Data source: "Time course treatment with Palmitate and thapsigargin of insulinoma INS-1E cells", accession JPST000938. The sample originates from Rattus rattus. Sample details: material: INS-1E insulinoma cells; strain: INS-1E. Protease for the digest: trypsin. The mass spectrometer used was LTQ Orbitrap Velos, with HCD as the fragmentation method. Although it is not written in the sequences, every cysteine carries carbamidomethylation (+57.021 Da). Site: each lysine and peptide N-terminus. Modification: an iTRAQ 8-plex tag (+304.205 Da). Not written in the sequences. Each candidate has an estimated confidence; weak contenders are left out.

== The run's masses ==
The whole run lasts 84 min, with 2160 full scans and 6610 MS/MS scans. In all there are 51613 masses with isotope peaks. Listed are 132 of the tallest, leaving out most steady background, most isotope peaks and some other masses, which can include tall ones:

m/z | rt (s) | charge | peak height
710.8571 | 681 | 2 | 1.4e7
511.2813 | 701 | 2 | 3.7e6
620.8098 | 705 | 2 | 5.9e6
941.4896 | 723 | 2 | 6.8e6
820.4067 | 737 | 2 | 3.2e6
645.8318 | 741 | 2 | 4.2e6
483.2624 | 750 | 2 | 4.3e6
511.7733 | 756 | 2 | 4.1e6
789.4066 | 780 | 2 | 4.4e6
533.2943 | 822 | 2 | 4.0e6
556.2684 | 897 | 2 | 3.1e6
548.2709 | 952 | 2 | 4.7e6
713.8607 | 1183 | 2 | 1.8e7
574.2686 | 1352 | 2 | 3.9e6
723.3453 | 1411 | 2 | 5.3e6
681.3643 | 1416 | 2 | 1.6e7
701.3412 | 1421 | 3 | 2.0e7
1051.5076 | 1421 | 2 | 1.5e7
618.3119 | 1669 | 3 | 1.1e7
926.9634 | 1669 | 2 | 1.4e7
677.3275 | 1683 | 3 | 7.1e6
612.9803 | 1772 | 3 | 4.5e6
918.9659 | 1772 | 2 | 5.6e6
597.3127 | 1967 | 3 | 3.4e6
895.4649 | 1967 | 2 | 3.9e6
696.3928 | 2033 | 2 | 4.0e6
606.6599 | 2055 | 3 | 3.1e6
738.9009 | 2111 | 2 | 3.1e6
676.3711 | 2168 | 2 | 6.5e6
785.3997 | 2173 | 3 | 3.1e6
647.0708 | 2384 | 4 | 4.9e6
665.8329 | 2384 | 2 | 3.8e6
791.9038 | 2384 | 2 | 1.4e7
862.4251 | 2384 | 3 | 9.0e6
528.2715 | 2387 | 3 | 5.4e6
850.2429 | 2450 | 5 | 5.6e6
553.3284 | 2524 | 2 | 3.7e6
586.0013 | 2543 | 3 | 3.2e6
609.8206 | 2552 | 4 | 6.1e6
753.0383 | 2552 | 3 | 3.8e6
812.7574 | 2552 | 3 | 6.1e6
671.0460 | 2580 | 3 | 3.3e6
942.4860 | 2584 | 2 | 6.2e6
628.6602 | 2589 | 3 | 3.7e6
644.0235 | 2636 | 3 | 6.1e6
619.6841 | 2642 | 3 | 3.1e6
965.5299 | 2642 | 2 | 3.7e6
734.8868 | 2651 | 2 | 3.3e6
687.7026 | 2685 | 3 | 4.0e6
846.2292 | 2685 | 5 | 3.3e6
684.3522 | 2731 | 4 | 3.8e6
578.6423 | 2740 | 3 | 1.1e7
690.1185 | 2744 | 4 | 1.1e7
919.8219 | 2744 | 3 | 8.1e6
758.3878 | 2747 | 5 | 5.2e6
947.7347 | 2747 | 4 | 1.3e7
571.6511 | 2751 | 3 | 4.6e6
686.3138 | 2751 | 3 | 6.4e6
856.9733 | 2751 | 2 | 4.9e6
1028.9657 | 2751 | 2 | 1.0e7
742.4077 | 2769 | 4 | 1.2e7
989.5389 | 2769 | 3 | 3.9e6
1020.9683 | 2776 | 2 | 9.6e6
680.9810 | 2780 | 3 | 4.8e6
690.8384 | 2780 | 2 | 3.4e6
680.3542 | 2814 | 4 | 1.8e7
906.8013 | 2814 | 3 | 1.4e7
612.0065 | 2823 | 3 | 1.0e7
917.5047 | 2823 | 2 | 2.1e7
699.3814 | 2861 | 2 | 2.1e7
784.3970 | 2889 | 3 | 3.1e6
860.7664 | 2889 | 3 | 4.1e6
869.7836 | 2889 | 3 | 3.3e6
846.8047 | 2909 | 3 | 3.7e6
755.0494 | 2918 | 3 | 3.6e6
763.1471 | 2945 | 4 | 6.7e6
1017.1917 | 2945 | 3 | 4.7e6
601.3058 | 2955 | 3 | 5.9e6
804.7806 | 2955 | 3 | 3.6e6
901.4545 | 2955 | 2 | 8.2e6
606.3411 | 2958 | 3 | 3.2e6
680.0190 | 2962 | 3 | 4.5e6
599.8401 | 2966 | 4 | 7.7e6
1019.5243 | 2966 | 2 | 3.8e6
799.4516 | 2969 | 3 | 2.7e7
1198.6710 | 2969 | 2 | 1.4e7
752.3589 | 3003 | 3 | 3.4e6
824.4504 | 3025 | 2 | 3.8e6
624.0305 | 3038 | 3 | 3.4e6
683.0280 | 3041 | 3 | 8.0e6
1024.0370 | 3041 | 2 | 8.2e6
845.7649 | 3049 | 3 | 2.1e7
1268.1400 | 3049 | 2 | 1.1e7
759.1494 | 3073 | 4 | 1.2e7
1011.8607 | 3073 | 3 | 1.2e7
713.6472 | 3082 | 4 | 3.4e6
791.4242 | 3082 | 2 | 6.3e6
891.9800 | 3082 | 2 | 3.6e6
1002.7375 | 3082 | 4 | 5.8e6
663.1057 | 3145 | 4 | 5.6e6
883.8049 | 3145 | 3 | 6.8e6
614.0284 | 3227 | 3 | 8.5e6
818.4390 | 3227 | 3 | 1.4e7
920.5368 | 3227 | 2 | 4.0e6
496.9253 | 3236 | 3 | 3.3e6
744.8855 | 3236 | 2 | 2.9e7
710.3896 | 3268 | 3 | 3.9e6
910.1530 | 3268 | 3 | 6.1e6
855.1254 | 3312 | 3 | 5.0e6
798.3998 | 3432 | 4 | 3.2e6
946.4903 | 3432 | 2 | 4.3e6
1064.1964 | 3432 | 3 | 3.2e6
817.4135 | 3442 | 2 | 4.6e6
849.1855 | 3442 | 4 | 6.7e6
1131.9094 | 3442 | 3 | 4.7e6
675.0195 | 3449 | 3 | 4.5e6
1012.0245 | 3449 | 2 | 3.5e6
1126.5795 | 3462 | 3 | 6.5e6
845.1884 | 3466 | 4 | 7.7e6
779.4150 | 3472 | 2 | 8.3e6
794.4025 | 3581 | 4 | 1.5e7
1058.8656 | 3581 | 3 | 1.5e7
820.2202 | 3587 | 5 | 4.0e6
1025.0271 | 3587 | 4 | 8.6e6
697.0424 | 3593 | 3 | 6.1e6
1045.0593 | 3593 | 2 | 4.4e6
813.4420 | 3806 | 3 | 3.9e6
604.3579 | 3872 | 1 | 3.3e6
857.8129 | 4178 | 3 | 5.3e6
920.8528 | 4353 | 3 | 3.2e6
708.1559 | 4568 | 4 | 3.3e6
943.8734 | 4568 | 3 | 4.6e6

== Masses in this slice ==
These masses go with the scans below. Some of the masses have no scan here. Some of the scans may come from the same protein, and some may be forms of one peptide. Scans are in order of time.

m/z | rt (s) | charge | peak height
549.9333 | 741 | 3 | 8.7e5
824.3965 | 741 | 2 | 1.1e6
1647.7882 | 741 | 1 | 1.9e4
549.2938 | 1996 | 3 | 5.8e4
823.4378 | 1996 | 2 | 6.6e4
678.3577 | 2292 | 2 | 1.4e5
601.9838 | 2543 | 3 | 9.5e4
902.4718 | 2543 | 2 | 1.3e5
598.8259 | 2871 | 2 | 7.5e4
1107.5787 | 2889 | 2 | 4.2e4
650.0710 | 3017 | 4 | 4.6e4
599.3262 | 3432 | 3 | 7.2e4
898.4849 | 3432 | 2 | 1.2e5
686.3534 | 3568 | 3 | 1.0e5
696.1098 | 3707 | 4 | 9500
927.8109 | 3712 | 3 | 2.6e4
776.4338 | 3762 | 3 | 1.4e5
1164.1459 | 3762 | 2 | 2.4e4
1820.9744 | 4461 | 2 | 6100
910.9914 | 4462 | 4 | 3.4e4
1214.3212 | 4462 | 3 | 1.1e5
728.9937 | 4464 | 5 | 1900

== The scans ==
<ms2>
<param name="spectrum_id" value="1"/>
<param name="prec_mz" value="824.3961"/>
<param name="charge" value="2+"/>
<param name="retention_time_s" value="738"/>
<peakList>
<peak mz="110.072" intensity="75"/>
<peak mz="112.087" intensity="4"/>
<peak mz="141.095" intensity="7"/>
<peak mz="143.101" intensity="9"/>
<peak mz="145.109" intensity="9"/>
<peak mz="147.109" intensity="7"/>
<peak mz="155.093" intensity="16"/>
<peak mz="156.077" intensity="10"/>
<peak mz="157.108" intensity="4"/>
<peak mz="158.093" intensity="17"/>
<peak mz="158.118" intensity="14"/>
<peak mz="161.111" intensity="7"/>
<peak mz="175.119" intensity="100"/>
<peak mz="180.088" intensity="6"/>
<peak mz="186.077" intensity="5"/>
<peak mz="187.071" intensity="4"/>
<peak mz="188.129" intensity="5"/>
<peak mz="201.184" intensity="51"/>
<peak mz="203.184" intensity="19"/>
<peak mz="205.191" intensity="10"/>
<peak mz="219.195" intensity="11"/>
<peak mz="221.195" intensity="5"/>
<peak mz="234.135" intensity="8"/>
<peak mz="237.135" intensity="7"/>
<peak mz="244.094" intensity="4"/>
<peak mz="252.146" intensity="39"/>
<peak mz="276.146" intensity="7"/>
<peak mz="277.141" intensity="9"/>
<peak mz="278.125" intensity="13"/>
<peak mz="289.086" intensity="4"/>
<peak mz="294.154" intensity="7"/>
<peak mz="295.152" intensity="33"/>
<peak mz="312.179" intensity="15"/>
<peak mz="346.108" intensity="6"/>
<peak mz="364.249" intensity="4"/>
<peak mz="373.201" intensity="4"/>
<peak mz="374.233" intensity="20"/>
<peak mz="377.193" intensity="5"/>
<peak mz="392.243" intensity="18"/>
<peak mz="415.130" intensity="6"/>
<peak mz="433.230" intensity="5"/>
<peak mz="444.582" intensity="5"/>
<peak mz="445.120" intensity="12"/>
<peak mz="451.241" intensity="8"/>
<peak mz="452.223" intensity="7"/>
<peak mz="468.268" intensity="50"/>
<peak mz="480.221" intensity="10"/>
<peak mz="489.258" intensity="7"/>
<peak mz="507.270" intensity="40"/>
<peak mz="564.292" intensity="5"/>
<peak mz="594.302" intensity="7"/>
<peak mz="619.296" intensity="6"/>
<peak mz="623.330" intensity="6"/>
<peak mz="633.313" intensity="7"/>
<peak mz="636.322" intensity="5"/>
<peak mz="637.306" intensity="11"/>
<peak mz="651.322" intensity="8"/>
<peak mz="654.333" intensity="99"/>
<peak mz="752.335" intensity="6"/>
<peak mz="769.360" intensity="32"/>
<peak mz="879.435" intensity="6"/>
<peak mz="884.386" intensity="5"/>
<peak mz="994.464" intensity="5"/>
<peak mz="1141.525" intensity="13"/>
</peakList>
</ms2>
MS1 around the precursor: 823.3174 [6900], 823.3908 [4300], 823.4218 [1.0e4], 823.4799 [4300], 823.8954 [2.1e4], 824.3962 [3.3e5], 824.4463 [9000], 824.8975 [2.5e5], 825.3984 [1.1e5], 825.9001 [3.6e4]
Top hit: SDGSLDDGEGVHR - 0.99
Fragment assignments: {"175.119": "y1", "654.333": "y6", "110.072": "immonium H", "468.268": "y4", "507.270": "b2", "295.152": "y2-NH3", "769.360": "y7", "392.243": "b1", "158.093": "y1-NH3", "312.179": "y2", "1141.525": "y11", "637.306": "y6-NH3", "651.322": "b4", "451.241": "y4-NH3", "489.258": "b2-H2O", "294.154": "internal GVH", "237.135": "internal VH", "633.313": "b4-H2O", "752.335": "y7-NH3", "879.435": "b6", "623.330": "a4", "884.386": "y8", "564.292": "b3", "636.322": "y6-H2O", "994.464": "b7", "187.071": "internal GE", "364.249": "a1", "112.087": "immonium R-NH3", "157.108": "y1-H2O", "244.094": "internal GEG"}

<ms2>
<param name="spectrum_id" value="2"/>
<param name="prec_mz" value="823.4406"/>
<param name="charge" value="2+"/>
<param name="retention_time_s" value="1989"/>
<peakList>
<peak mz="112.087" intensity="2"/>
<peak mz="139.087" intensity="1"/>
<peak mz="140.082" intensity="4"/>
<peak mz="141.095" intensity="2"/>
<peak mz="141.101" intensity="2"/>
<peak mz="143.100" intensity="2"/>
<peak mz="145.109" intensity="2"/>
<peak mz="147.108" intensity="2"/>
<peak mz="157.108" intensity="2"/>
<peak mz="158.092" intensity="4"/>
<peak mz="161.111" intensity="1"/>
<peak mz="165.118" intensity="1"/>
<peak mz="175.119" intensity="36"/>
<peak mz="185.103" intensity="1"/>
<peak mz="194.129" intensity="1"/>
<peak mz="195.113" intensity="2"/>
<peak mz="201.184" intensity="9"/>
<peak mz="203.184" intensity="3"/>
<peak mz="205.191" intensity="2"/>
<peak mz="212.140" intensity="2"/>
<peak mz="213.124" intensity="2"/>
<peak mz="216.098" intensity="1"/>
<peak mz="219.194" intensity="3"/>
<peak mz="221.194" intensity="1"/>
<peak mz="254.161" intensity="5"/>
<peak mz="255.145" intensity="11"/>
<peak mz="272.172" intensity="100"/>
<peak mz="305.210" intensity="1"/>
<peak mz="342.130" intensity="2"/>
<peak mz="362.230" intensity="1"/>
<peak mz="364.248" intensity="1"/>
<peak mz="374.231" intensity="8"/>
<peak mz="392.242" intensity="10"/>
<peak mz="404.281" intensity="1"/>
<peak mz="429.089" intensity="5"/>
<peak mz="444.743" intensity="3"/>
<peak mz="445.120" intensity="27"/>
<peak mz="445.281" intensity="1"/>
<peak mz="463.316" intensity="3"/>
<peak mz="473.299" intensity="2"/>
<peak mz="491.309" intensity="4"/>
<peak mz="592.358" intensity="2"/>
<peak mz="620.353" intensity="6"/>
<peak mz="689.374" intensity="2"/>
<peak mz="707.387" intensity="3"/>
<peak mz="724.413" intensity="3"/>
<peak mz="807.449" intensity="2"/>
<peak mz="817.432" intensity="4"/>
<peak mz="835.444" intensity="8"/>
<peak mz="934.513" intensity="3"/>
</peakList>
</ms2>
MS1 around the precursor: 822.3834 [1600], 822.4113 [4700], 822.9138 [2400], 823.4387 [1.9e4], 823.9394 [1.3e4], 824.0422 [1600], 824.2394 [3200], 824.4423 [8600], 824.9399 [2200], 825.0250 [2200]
Top hit: SVESQVVPEDPR - 0.99
Fragment assignments: {"272.172": "y2", "175.119": "y1", "255.145": "y2-NH3", "392.242": "b1", "835.444": "b5", "620.353": "b3", "254.161": "y2-H2O", "158.092": "y1-NH3", "817.432": "b5-H2O", "491.309": "b2", "707.387": "b4", "934.513": "b6", "463.316": "a2", "473.299": "b2-H2O", "689.374": "b4-H2O", "342.130": "internal PED", "807.449": "a5", "112.087": "immonium R-NH3", "157.108": "y1-H2O", "592.358": "a3", "305.210": "cleaved tag", "216.098": "internal SQ", "364.248": "a1"}

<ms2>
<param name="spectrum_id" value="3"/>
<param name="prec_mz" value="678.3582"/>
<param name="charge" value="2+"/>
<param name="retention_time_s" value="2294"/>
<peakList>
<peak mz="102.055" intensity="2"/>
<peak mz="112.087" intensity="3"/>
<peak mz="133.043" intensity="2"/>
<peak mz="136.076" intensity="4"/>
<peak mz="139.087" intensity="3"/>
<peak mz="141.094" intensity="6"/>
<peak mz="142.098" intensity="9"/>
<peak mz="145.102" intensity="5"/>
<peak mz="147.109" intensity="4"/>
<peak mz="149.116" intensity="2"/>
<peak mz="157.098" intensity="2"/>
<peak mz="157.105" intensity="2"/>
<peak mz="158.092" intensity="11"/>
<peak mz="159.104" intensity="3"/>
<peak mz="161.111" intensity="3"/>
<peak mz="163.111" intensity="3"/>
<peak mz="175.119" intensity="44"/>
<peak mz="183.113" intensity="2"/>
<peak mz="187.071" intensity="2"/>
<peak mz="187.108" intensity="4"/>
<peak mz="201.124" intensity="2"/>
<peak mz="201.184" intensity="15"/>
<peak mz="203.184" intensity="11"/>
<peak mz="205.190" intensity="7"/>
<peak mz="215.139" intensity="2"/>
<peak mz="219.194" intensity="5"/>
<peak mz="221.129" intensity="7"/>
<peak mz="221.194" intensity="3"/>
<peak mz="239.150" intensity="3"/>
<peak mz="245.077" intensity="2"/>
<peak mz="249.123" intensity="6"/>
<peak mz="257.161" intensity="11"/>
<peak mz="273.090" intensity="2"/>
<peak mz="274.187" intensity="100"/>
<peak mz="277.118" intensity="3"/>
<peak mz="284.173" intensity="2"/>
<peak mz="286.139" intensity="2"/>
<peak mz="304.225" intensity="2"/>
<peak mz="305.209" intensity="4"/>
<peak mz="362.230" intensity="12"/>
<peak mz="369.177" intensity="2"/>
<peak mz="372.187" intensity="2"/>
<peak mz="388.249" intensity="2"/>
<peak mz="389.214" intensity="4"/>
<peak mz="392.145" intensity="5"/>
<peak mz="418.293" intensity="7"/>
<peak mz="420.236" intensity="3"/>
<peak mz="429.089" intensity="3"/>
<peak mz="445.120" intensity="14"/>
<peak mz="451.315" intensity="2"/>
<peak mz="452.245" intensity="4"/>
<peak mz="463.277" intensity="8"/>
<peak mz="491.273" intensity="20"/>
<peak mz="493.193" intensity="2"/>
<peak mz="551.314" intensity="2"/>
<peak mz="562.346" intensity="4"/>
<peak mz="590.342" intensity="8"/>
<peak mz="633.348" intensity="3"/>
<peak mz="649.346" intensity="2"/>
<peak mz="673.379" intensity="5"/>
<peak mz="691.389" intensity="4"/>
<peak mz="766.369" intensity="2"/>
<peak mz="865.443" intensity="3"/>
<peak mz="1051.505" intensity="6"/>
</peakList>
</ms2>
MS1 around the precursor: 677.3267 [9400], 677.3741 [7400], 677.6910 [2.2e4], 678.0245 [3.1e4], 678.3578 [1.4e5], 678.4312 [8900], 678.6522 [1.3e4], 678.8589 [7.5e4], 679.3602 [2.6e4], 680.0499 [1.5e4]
Top hit: GEVTFEDVR - 0.99
Fragment assignments: {"274.187": "y2", "175.119": "y1", "491.273": "b2", "362.230": "b1", "158.092": "y1-NH3", "257.161": "y2-NH3", "463.277": "a2", "590.342": "b3", "221.129": "internal TF-CO", "249.123": "internal TF", "673.379": "b4-H2O", "392.145": "internal FED", "691.389": "b4", "389.214": "y3", "562.346": "a3", "305.209": "cleaved tag", "112.087": "immonium R-NH3", "277.118": "internal FE", "865.443": "y7", "102.055": "immonium E", "493.193": "internal TFED", "183.113": "internal VT-H2O", "201.124": "internal VT", "766.369": "y6", "245.077": "internal ED", "157.105": "y1-H2O", "372.187": "y3-NH3"}

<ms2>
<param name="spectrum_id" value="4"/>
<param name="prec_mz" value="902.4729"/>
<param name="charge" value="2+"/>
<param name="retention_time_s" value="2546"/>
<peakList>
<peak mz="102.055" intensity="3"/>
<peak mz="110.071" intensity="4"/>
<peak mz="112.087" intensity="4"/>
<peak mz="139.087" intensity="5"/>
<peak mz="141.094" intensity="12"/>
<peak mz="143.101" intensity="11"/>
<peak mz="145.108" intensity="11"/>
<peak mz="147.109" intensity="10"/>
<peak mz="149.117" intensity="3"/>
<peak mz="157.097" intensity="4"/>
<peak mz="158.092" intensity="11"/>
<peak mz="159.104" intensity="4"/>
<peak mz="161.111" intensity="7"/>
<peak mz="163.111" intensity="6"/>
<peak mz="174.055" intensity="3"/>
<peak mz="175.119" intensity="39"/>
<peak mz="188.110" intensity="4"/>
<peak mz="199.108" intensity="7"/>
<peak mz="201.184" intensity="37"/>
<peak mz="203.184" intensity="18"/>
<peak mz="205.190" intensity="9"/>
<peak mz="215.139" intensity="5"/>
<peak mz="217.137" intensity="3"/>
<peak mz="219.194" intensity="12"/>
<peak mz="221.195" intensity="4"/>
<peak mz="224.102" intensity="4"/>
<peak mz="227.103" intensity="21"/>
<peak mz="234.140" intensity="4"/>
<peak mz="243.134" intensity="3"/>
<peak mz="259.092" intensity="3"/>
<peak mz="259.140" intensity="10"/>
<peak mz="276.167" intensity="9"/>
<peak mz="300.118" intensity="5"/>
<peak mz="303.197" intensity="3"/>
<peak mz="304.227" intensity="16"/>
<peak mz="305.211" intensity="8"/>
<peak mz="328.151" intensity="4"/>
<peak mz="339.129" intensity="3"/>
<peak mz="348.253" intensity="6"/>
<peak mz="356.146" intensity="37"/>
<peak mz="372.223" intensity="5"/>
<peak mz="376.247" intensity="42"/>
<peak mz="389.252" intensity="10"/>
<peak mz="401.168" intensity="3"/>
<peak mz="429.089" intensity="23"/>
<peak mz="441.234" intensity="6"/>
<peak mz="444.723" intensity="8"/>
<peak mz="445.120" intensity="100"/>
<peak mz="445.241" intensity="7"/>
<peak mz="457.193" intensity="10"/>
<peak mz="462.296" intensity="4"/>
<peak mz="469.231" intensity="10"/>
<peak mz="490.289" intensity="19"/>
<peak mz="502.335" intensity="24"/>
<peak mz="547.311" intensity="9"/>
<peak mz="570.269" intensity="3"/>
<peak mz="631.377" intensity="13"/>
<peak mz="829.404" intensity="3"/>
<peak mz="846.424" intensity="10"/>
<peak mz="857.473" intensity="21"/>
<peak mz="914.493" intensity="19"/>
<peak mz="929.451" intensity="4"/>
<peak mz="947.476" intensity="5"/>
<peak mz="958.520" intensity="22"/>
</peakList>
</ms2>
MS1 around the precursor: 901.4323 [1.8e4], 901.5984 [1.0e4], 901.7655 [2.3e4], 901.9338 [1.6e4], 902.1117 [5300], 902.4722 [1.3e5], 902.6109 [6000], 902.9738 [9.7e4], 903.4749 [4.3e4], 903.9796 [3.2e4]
Top hit: ANGPSDTPEEILTR - 0.99
Fragment assignments: {"376.247": "b1", "175.119": "y1", "356.146": "internal PEE", "502.335": "y4", "958.520": "y8", "857.473": "y7", "490.289": "b2", "631.377": "y5", "158.092": "y1-NH3", "259.140": "y2-NH3", "457.193": "internal TPEE", "846.424": "b6", "389.252": "y3", "469.231": "internal PEEI", "276.167": "y2", "547.311": "b3", "305.211": "cleaved tag", "348.253": "a1", "947.476": "b7", "300.118": "internal PSD", "372.223": "y3-NH3", "462.296": "a2", "112.087": "immonium R-NH3", "328.151": "internal TPE", "102.055": "immonium E", "829.404": "b6-NH3", "401.168": "internal PSDT"}

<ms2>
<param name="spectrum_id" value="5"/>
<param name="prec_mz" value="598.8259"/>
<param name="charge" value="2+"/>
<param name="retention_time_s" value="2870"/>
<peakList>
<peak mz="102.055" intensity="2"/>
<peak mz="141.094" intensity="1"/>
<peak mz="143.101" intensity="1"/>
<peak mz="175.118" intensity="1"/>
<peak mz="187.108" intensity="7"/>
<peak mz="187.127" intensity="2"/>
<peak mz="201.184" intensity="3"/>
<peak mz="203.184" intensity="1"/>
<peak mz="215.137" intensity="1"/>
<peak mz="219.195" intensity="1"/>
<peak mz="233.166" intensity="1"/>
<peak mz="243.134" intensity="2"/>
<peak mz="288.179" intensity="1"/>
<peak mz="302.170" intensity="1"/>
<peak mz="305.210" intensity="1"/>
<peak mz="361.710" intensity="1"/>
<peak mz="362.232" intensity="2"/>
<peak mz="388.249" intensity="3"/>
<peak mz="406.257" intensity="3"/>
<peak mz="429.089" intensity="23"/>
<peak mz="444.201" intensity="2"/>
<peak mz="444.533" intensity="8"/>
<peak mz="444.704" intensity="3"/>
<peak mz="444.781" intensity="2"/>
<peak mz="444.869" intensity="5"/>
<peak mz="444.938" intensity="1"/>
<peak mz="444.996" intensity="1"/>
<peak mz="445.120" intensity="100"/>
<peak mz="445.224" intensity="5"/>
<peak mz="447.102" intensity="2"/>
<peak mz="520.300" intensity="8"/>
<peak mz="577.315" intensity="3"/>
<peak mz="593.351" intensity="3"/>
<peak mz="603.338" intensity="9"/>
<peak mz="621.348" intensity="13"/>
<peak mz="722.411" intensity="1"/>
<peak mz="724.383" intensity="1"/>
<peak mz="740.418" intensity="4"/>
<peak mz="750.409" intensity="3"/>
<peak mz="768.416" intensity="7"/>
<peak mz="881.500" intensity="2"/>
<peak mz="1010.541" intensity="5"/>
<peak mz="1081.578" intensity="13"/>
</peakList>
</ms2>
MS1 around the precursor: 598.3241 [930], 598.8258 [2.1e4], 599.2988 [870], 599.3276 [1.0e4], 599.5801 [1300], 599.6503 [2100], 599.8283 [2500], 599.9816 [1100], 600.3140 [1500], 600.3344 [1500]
Top hit: TNTFLEAP - 0.99
Fragment assignments: {"621.348": "b3", "1081.578": "b7", "603.338": "b3-H2O", "520.300": "b2", "768.416": "b4", "187.108": "y2", "1010.541": "b6", "740.418": "a4", "750.409": "b4-H2O", "406.257": "b1", "593.351": "a3", "881.500": "b5", "102.055": "immonium E", "305.210": "cleaved tag"}

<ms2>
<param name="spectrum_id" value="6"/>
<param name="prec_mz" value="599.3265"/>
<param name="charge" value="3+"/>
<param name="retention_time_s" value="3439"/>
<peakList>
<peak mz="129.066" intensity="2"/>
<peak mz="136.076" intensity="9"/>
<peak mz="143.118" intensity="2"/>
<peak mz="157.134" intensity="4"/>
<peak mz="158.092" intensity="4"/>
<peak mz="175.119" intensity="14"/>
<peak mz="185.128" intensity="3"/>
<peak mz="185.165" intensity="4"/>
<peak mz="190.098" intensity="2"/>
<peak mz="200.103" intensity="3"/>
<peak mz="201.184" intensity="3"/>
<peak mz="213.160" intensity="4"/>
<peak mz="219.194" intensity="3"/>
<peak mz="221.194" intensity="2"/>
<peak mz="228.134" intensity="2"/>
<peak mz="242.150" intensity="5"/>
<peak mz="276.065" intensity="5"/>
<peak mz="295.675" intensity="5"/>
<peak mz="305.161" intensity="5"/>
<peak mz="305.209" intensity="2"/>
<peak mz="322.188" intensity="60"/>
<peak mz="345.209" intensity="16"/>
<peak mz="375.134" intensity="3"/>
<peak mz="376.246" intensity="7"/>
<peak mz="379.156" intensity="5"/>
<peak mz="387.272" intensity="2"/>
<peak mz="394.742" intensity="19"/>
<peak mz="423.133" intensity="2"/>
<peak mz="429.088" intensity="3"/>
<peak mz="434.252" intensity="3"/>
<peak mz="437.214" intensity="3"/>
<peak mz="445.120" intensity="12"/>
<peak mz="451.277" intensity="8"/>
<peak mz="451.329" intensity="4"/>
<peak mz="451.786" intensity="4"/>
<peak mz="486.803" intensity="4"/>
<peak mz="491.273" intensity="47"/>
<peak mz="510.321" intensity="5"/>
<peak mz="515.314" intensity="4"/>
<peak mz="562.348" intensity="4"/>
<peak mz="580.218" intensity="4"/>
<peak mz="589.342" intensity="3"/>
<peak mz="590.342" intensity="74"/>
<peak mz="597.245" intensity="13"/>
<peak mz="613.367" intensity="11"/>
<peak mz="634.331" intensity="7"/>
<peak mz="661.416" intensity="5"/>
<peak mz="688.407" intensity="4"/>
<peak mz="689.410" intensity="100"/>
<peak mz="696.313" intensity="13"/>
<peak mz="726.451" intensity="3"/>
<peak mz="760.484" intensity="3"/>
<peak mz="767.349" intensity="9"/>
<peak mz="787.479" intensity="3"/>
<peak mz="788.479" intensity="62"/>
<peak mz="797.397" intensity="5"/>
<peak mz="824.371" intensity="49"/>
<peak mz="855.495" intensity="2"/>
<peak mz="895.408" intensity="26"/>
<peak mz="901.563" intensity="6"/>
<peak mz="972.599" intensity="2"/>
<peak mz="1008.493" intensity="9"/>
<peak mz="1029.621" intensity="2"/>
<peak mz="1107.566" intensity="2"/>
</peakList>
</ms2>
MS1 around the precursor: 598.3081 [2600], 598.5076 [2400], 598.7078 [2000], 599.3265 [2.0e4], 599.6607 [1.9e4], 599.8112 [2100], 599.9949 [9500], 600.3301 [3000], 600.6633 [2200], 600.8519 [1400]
Top hit: ADVVVLAGAVCDFR - 0.99
Fragment assignments: {"689.410": "b4", "590.342": "b3", "788.479": "b5", "322.188": "y2", "824.371": "y7", "491.273": "b2", "895.408": "y8", "175.119": "y1", "597.245": "y4", "696.313": "y5", "1008.493": "y9", "767.349": "y6", "376.246": "b1", "901.563": "b6", "276.065": "internal CD", "305.161": "y2-NH3", "661.416": "a4", "242.150": "internal LAG", "562.348": "a3", "185.165": "internal VL-CO", "213.160": "internal VL", "158.092": "y1-NH3", "580.218": "y4-NH3", "157.134": "internal LA-CO", "185.128": "internal LA", "437.214": "y3", "760.484": "a5", "375.134": "internal VCD", "200.103": "internal AGA", "1029.621": "b8", "305.209": "cleaved tag", "972.599": "b7", "228.134": "internal GAV", "423.133": "internal CDF", "129.066": "internal AG", "1107.566": "y10"}

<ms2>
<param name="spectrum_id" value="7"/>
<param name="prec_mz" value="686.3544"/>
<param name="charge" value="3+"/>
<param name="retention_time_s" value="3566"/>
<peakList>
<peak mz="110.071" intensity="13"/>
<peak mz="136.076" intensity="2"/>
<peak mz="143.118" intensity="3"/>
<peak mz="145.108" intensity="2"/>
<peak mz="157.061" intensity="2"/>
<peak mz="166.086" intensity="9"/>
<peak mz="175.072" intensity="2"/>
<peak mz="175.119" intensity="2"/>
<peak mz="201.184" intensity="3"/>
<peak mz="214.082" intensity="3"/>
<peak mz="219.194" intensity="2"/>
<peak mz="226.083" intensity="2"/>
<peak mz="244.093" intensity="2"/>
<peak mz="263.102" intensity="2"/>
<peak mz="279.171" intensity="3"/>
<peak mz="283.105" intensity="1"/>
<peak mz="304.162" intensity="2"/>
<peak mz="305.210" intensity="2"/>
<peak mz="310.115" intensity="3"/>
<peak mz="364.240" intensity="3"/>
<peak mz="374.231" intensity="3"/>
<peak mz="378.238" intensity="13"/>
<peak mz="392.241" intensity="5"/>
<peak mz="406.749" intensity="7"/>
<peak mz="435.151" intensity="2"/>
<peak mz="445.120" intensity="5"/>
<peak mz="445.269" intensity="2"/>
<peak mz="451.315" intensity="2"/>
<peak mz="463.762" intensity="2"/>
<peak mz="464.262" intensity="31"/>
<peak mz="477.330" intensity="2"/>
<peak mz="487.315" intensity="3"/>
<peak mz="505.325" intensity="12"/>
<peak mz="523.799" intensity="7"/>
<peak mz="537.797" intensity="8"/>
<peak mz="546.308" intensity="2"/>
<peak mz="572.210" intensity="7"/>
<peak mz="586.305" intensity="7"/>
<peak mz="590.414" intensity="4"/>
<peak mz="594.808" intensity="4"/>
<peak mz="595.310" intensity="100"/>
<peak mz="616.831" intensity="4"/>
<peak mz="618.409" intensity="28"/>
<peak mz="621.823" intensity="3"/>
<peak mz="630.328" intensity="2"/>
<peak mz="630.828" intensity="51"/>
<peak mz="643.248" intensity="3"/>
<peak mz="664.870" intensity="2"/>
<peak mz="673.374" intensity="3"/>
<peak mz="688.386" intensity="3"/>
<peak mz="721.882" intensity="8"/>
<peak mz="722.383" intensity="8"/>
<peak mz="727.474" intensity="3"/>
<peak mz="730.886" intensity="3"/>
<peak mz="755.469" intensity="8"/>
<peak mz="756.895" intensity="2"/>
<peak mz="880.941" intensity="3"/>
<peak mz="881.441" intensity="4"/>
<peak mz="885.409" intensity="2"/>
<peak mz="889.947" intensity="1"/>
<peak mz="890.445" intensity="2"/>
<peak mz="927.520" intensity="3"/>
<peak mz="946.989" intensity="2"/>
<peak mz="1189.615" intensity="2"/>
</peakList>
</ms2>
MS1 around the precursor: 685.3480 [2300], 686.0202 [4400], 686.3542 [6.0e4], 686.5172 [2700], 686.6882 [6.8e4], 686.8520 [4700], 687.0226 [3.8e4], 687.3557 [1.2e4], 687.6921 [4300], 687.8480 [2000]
Top hit: SLLHGDFDALSSSSGLF - 0.99
Fragment assignments: {"595.310": "b8++", "630.828": "b9++", "464.262": "b6++", "618.409": "b3", "378.238": "b4++", "110.071": "immonium H", "505.325": "b2", "166.086": "y1", "722.383": "b11-H2O++ 13C", "755.469": "b4", "721.882": "b11-H2O++", "537.797": "b7++", "586.305": "b8-H2O++", "406.749": "b5++", "392.241": "b1", "590.414": "a3", "881.441": "b15-H2O++ 13C", "621.823": "b9-H2O++", "487.315": "b2-H2O", "730.886": "b11++", "880.941": "b15-H2O++", "727.474": "a4", "310.115": "internal HGD", "279.171": "y2", "927.520": "b6", "477.330": "a2", "157.061": "internal SS-H2O", "890.445": "b15++ 13C", "263.102": "internal DF", "1189.615": "b8", "435.151": "internal GDFD", "305.210": "cleaved tag", "175.072": "internal SS", "889.947": "b15++"}

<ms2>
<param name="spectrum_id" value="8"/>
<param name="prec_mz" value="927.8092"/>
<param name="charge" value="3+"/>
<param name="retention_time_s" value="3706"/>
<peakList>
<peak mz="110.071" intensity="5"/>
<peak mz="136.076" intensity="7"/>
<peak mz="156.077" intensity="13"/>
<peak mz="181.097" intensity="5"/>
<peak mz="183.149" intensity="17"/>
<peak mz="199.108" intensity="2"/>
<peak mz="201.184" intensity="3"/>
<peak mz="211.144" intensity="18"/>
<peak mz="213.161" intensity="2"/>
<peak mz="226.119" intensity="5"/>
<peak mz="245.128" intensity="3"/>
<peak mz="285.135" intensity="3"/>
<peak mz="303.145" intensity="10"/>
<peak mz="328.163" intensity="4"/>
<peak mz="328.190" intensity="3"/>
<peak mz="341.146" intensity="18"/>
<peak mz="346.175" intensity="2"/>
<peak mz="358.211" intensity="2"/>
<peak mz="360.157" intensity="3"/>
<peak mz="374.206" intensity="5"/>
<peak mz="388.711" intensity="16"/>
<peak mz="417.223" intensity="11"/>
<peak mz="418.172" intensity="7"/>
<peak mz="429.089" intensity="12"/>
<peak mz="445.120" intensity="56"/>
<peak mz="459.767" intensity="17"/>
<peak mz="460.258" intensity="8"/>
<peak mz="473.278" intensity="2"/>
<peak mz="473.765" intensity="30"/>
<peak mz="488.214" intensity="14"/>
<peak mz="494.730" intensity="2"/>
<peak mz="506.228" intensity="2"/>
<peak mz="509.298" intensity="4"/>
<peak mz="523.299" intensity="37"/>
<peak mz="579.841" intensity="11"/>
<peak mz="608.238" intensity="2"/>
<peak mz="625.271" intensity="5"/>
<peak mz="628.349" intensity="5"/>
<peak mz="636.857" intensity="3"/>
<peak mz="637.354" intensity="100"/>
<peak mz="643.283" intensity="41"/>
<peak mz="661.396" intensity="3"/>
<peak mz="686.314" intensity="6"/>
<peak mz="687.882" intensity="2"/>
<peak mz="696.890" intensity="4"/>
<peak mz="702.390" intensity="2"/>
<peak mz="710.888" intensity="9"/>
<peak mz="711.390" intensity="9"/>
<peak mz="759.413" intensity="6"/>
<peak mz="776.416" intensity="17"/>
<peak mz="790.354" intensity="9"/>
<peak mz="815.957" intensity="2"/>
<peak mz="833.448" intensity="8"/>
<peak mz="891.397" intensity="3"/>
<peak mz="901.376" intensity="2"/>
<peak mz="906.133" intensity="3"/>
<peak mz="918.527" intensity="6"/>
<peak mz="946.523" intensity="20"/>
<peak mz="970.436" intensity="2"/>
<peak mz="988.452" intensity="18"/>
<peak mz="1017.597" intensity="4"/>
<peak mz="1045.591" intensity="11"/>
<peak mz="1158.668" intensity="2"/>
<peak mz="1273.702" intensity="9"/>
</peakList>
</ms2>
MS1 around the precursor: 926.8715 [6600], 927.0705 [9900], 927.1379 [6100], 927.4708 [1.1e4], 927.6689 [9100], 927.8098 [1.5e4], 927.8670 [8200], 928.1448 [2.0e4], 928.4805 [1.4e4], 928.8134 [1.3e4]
Top hit: RAEDGIVLDFPLYPTFPQDFH - 0.99
Fragment assignments: {"637.354": "b9++", "643.283": "y5", "523.299": "b7++", "473.765": "b6++", "946.523": "b6", "341.146": "internal PQD", "988.452": "y8", "211.144": "internal PL", "183.149": "internal PL-CO", "776.416": "b4", "388.711": "b4++", "488.214": "internal FPQD", "156.077": "y1", "417.223": "b5++", "579.841": "b8++", "1045.591": "b7", "303.145": "y2", "711.390": "b10++ 13C", "790.354": "y6", "710.888": "b10++", "1273.702": "b9", "833.448": "b5", "136.076": "immonium Y", "418.172": "y3", "918.527": "a6", "759.413": "b11++", "686.314": "internal PTFPQD", "226.119": "internal PQ", "374.206": "internal PLY", "628.349": "b9-H2O++", "625.271": "y5-H2O", "181.097": "internal PT-H2O", "110.071": "immonium H", "328.163": "internal PTF-H2O", "1017.597": "a7", "891.397": "y7", "245.128": "internal FP", "285.135": "y2-H2O", "328.190": "internal VLD", "360.157": "internal DFP", "661.396": "b3", "199.108": "internal PT", "358.211": "internal FPL", "1158.668": "b8", "346.175": "internal PTF", "970.436": "y8-H2O", "213.161": "internal IV", "815.957": "b12++", "494.730": "y8++"}

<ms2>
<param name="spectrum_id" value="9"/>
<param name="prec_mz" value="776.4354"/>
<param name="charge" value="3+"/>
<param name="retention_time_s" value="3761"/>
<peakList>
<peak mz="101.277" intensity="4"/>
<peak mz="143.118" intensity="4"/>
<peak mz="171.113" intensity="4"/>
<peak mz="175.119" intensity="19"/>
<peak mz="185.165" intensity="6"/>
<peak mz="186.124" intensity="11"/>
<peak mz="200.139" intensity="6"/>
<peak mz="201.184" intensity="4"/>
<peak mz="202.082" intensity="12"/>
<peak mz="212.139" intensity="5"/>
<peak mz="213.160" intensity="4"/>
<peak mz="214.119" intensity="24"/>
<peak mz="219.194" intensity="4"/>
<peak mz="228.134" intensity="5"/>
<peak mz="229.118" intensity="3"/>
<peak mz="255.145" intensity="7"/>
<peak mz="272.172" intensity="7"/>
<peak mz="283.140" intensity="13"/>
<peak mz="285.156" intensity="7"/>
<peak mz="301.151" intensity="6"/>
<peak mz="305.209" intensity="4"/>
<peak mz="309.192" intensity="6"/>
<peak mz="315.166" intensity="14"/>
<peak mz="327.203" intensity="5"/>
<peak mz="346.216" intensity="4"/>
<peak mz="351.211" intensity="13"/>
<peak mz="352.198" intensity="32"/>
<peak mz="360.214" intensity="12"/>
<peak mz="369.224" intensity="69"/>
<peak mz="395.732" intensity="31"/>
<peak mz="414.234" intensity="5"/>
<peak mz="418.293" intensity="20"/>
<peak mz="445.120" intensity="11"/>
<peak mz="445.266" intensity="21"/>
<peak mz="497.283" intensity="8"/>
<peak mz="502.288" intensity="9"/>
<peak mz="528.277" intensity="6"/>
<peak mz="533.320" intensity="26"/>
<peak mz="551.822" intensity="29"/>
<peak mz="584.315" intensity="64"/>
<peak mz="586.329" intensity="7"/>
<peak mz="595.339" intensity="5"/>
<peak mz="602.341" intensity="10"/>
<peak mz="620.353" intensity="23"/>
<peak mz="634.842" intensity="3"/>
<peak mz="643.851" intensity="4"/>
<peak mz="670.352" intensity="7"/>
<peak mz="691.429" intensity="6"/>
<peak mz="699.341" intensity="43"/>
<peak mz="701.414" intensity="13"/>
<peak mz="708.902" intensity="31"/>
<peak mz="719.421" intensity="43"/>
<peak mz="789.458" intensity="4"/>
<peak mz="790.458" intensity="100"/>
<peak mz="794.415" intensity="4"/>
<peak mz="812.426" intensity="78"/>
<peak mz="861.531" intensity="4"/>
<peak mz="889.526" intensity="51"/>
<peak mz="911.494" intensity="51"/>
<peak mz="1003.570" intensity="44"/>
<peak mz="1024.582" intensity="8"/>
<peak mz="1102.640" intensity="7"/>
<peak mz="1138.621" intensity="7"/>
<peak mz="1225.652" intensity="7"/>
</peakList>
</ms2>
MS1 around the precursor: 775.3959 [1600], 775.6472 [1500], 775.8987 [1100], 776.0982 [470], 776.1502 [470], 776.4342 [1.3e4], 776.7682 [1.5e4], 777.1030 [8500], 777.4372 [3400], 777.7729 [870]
Top hit: IDSVAVNVSNLVLDSQPPR - 0.99
Fragment assignments: {"790.458": "b5", "812.426": "y7", "369.224": "y3", "584.315": "y5", "911.494": "y8", "889.526": "b6", "1003.570": "b7", "719.421": "b4", "699.341": "y6", "352.198": "y3-NH3", "533.320": "b2", "214.119": "internal VN", "620.353": "b3", "418.293": "b1", "175.119": "y1", "315.166": "internal SNL", "351.211": "y3-H2O", "701.414": "b4-H2O", "283.140": "internal NVS-H2O", "202.082": "internal SN", "186.124": "internal VN-CO", "602.341": "b3-H2O", "497.283": "y4", "1024.582": "y9", "255.145": "y2-NH3", "285.156": "internal AVN", "1102.640": "b8", "1225.652": "y11", "1138.621": "y10", "272.172": "y2", "691.429": "a4", "185.165": "internal LV-CO", "301.151": "internal NVS", "200.139": "internal NL-CO", "228.134": "internal NL", "414.234": "internal VSNL", "327.203": "internal NLV", "305.209": "cleaved tag", "213.160": "internal LV", "794.415": "y7-H2O", "143.118": "internal VA-CO", "171.113": "internal VA", "861.531": "a6", "229.118": "internal LD"}

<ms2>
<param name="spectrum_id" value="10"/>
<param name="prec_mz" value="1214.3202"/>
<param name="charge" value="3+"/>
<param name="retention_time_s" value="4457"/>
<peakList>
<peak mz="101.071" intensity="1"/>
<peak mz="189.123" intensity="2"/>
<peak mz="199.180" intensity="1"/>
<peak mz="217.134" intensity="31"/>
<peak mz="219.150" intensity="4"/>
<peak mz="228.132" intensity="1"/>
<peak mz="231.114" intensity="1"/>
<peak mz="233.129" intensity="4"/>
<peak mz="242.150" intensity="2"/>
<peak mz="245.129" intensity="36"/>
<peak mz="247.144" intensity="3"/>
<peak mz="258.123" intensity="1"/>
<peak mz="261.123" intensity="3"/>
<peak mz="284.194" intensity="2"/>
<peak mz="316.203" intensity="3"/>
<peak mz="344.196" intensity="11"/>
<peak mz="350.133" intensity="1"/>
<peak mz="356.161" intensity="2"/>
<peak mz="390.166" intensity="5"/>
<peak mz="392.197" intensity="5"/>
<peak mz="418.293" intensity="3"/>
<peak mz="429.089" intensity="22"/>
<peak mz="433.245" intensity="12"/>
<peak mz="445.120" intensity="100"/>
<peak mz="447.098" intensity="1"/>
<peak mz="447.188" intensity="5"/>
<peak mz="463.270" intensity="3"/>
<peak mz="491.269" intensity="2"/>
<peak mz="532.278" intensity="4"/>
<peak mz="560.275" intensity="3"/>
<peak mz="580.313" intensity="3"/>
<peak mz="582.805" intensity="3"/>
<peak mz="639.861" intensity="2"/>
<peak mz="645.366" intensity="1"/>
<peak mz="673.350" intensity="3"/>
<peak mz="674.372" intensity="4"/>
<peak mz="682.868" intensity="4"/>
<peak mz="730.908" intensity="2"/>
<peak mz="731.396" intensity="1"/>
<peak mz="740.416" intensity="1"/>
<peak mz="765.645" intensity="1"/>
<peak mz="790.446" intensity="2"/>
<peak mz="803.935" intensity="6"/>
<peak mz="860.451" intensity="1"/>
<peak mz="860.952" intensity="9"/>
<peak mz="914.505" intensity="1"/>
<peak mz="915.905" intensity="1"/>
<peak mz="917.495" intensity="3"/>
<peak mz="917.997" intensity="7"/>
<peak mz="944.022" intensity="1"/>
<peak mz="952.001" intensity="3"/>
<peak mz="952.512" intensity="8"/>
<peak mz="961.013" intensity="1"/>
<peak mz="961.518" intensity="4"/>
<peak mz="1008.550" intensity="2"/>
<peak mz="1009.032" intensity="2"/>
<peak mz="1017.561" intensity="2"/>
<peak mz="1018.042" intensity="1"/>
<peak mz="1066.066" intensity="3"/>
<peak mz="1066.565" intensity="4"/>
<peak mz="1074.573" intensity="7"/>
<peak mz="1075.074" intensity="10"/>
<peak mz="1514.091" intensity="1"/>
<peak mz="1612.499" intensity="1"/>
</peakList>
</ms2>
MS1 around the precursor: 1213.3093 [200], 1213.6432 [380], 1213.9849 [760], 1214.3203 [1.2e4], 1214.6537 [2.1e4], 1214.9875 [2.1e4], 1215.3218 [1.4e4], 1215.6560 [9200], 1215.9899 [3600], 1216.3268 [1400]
Top hit: LSREEGTSLSLENLSLNPYEGLLLQFPFVA - 0.90
Fragment assignments: {"433.245": "y4", "344.196": "internal PFV", "1075.074": "b17++ 13C", "860.952": "b13++", "952.512": "b15-NH3++", "917.997": "b14++ 13C", "1074.573": "b17++", "803.935": "b12++", "390.166": "internal PYE", "392.197": "internal FPF", "447.188": "internal PYEG", "1066.565": "b17-NH3++ 13C", "682.868": "b10++", "917.495": "b14++", "580.313": "y5", "418.293": "b1", "673.350": "internal PYEGLL", "1066.066": "b17-NH3++", "582.805": "b8++", "952.001": "b15-H2O++", "560.275": "internal PYEGL", "1017.561": "b16++", "730.908": "b11-NH3++", "1008.550": "b16-H2O++", "284.194": "internal GLL", "1009.032": "b16-NH3++", "491.269": "internal FPFV", "189.123": "y2", "350.133": "internal YEG", "961.013": "b15++", "101.071": "immonium Q"}

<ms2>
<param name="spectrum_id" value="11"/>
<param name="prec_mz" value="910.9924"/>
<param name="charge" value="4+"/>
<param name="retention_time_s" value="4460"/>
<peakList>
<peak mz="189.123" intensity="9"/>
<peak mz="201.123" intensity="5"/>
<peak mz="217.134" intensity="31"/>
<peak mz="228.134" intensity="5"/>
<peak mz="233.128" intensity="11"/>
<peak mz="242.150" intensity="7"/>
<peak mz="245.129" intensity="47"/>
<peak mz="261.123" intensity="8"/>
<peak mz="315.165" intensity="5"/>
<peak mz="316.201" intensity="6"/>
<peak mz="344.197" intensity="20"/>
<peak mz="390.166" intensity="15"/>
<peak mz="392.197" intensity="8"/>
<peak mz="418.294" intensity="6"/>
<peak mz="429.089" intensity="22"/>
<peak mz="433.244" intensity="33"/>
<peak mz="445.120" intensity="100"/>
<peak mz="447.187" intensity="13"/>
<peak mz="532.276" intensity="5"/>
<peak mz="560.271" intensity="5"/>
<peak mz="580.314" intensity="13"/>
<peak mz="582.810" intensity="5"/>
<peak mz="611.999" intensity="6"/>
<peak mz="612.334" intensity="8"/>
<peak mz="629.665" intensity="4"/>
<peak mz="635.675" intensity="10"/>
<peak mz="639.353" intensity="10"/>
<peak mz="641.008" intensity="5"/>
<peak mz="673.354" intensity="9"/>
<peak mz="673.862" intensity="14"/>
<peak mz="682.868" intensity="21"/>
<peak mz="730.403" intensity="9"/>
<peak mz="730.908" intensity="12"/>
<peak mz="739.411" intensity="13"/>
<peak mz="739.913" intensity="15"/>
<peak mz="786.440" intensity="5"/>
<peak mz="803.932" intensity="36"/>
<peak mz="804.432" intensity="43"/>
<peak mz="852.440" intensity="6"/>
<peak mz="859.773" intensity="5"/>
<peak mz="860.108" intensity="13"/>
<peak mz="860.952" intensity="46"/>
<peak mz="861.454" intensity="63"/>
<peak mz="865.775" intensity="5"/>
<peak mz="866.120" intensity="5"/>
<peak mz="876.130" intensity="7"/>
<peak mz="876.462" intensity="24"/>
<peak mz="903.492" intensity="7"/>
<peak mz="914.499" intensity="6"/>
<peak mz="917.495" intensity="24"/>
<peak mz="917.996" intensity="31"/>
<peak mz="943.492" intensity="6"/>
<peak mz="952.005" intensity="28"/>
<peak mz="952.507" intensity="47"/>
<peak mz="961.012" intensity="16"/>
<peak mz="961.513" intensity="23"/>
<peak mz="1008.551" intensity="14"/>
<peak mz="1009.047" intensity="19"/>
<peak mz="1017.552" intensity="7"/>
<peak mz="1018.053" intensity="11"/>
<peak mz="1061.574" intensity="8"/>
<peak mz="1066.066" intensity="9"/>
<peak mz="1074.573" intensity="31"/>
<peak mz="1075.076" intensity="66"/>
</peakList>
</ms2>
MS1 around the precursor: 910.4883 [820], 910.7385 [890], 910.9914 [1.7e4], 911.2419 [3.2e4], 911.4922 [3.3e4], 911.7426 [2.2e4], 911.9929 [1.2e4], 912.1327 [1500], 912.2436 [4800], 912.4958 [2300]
The same neutral mass as scan 10, at another charge and at about the same time. The peaks in common include that scan's b13++, b14++, b15++, b16++, b17++, y2, y4 and y5.
Top hit: LSREEGTSLSLENLSLNPYEGLLLQFPFVA - 0.90
Fragment assignments: {"1075.076": "b17++ 13C", "861.454": "b13++ 13C", "245.129": "internal FP", "952.507": "b15-NH3++", "860.952": "b13++", "804.432": "y7-NH3", "803.932": "b12++", "433.244": "y4", "1074.573": "b17++", "917.996": "b14++ 13C", "217.134": "internal FP-CO", "952.005": "b15-H2O++", "917.495": "b14++", "961.513": "b15++ 13C", "682.868": "b10++", "344.197": "internal PFV", "1009.047": "b16-NH3++", "961.012": "b15++", "390.166": "internal PYE", "739.913": "b11++ 13C", "1008.551": "b16-H2O++", "673.862": "b10-H2O++", "739.411": "b11++", "447.187": "internal PYEG", "580.314": "y5", "730.908": "b11-H2O++ 13C", "1018.053": "b16++ 13C", "233.128": "internal PY-CO", "639.353": "b9++", "673.354": "internal PYEGLL", "1066.066": "b17-NH3++", "189.123": "y2", "730.403": "b11-H2O++", "261.123": "internal PY", "392.197": "internal FPF", "242.150": "internal LQ", "1017.552": "b16++", "418.294": "b1", "852.440": "b13-NH3++", "560.271": "internal PYEGL", "582.810": "b8++", "201.123": "internal SL", "315.165": "internal NLS", "228.134": "internal NL"}

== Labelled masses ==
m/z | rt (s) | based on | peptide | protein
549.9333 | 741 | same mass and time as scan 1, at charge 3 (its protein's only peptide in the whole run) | SDGSLDDGEGVHR | Serinc1 (rests on one peptide)
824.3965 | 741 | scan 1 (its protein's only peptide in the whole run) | SDGSLDDGEGVHR | Serinc1 (rests on one peptide)
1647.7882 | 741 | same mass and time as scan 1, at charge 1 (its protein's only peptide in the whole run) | SDGSLDDGEGVHR | Serinc1 (rests on one peptide)
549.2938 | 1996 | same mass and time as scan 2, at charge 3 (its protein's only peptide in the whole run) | SVESQVVPEDPR | Kidins220 (rests on one peptide)
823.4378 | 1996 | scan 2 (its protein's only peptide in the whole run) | SVESQVVPEDPR | Kidins220 (rests on one peptide)
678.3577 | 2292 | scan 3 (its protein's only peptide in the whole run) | GEVTFEDVR | Slc25a13 (rests on one peptide)
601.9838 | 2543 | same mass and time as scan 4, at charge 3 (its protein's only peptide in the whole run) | ANGPSDTPEEILTR | Rps6ka1 (rests on one peptide)
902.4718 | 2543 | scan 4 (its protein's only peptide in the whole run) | ANGPSDTPEEILTR | Rps6ka1 (rests on one peptide)
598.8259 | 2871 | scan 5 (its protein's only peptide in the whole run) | TNTFLEAP | Psme3ip1 (rests on one peptide)
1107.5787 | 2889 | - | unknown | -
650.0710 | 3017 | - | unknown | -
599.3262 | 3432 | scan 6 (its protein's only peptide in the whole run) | ADVVVLAGAVCDFR | Ilvbl (rests on one peptide)
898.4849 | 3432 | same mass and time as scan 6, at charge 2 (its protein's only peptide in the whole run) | ADVVVLAGAVCDFR | Ilvbl (rests on one peptide)
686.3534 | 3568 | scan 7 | SLLHGDFDALSSSSGLF | Slc3a2
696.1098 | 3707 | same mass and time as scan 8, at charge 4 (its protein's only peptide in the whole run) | RAEDGIVLDFPLYPTFPQDFH | Pbld (rests on one peptide)
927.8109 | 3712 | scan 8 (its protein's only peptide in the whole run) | RAEDGIVLDFPLYPTFPQDFH | Pbld (rests on one peptide)
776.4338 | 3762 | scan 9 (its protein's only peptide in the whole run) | IDSVAVNVSNLVLDSQPPR | Otud6b (rests on one peptide)
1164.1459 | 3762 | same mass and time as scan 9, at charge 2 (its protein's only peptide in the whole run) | IDSVAVNVSNLVLDSQPPR | Otud6b (rests on one peptide)
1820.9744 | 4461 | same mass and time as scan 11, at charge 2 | LSREEGTSLSLENLSLNPYEGLLLQFPFVA | Slc3a2
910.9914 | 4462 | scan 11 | LSREEGTSLSLENLSLNPYEGLLLQFPFVA | Slc3a2
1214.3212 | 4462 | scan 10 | LSREEGTSLSLENLSLNPYEGLLLQFPFVA | Slc3a2
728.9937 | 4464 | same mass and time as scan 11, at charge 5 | LSREEGTSLSLENLSLNPYEGLLLQFPFVA | Slc3a2

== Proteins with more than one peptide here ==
- Scans 7, 10 and 11: 2 peptides of Amino acid transporter heavy chain SLC3A2 (Slc3a2, Q794F9, Rattus norvegicus). These scans cover residues 429-445 and 498-527 of its 527 residues.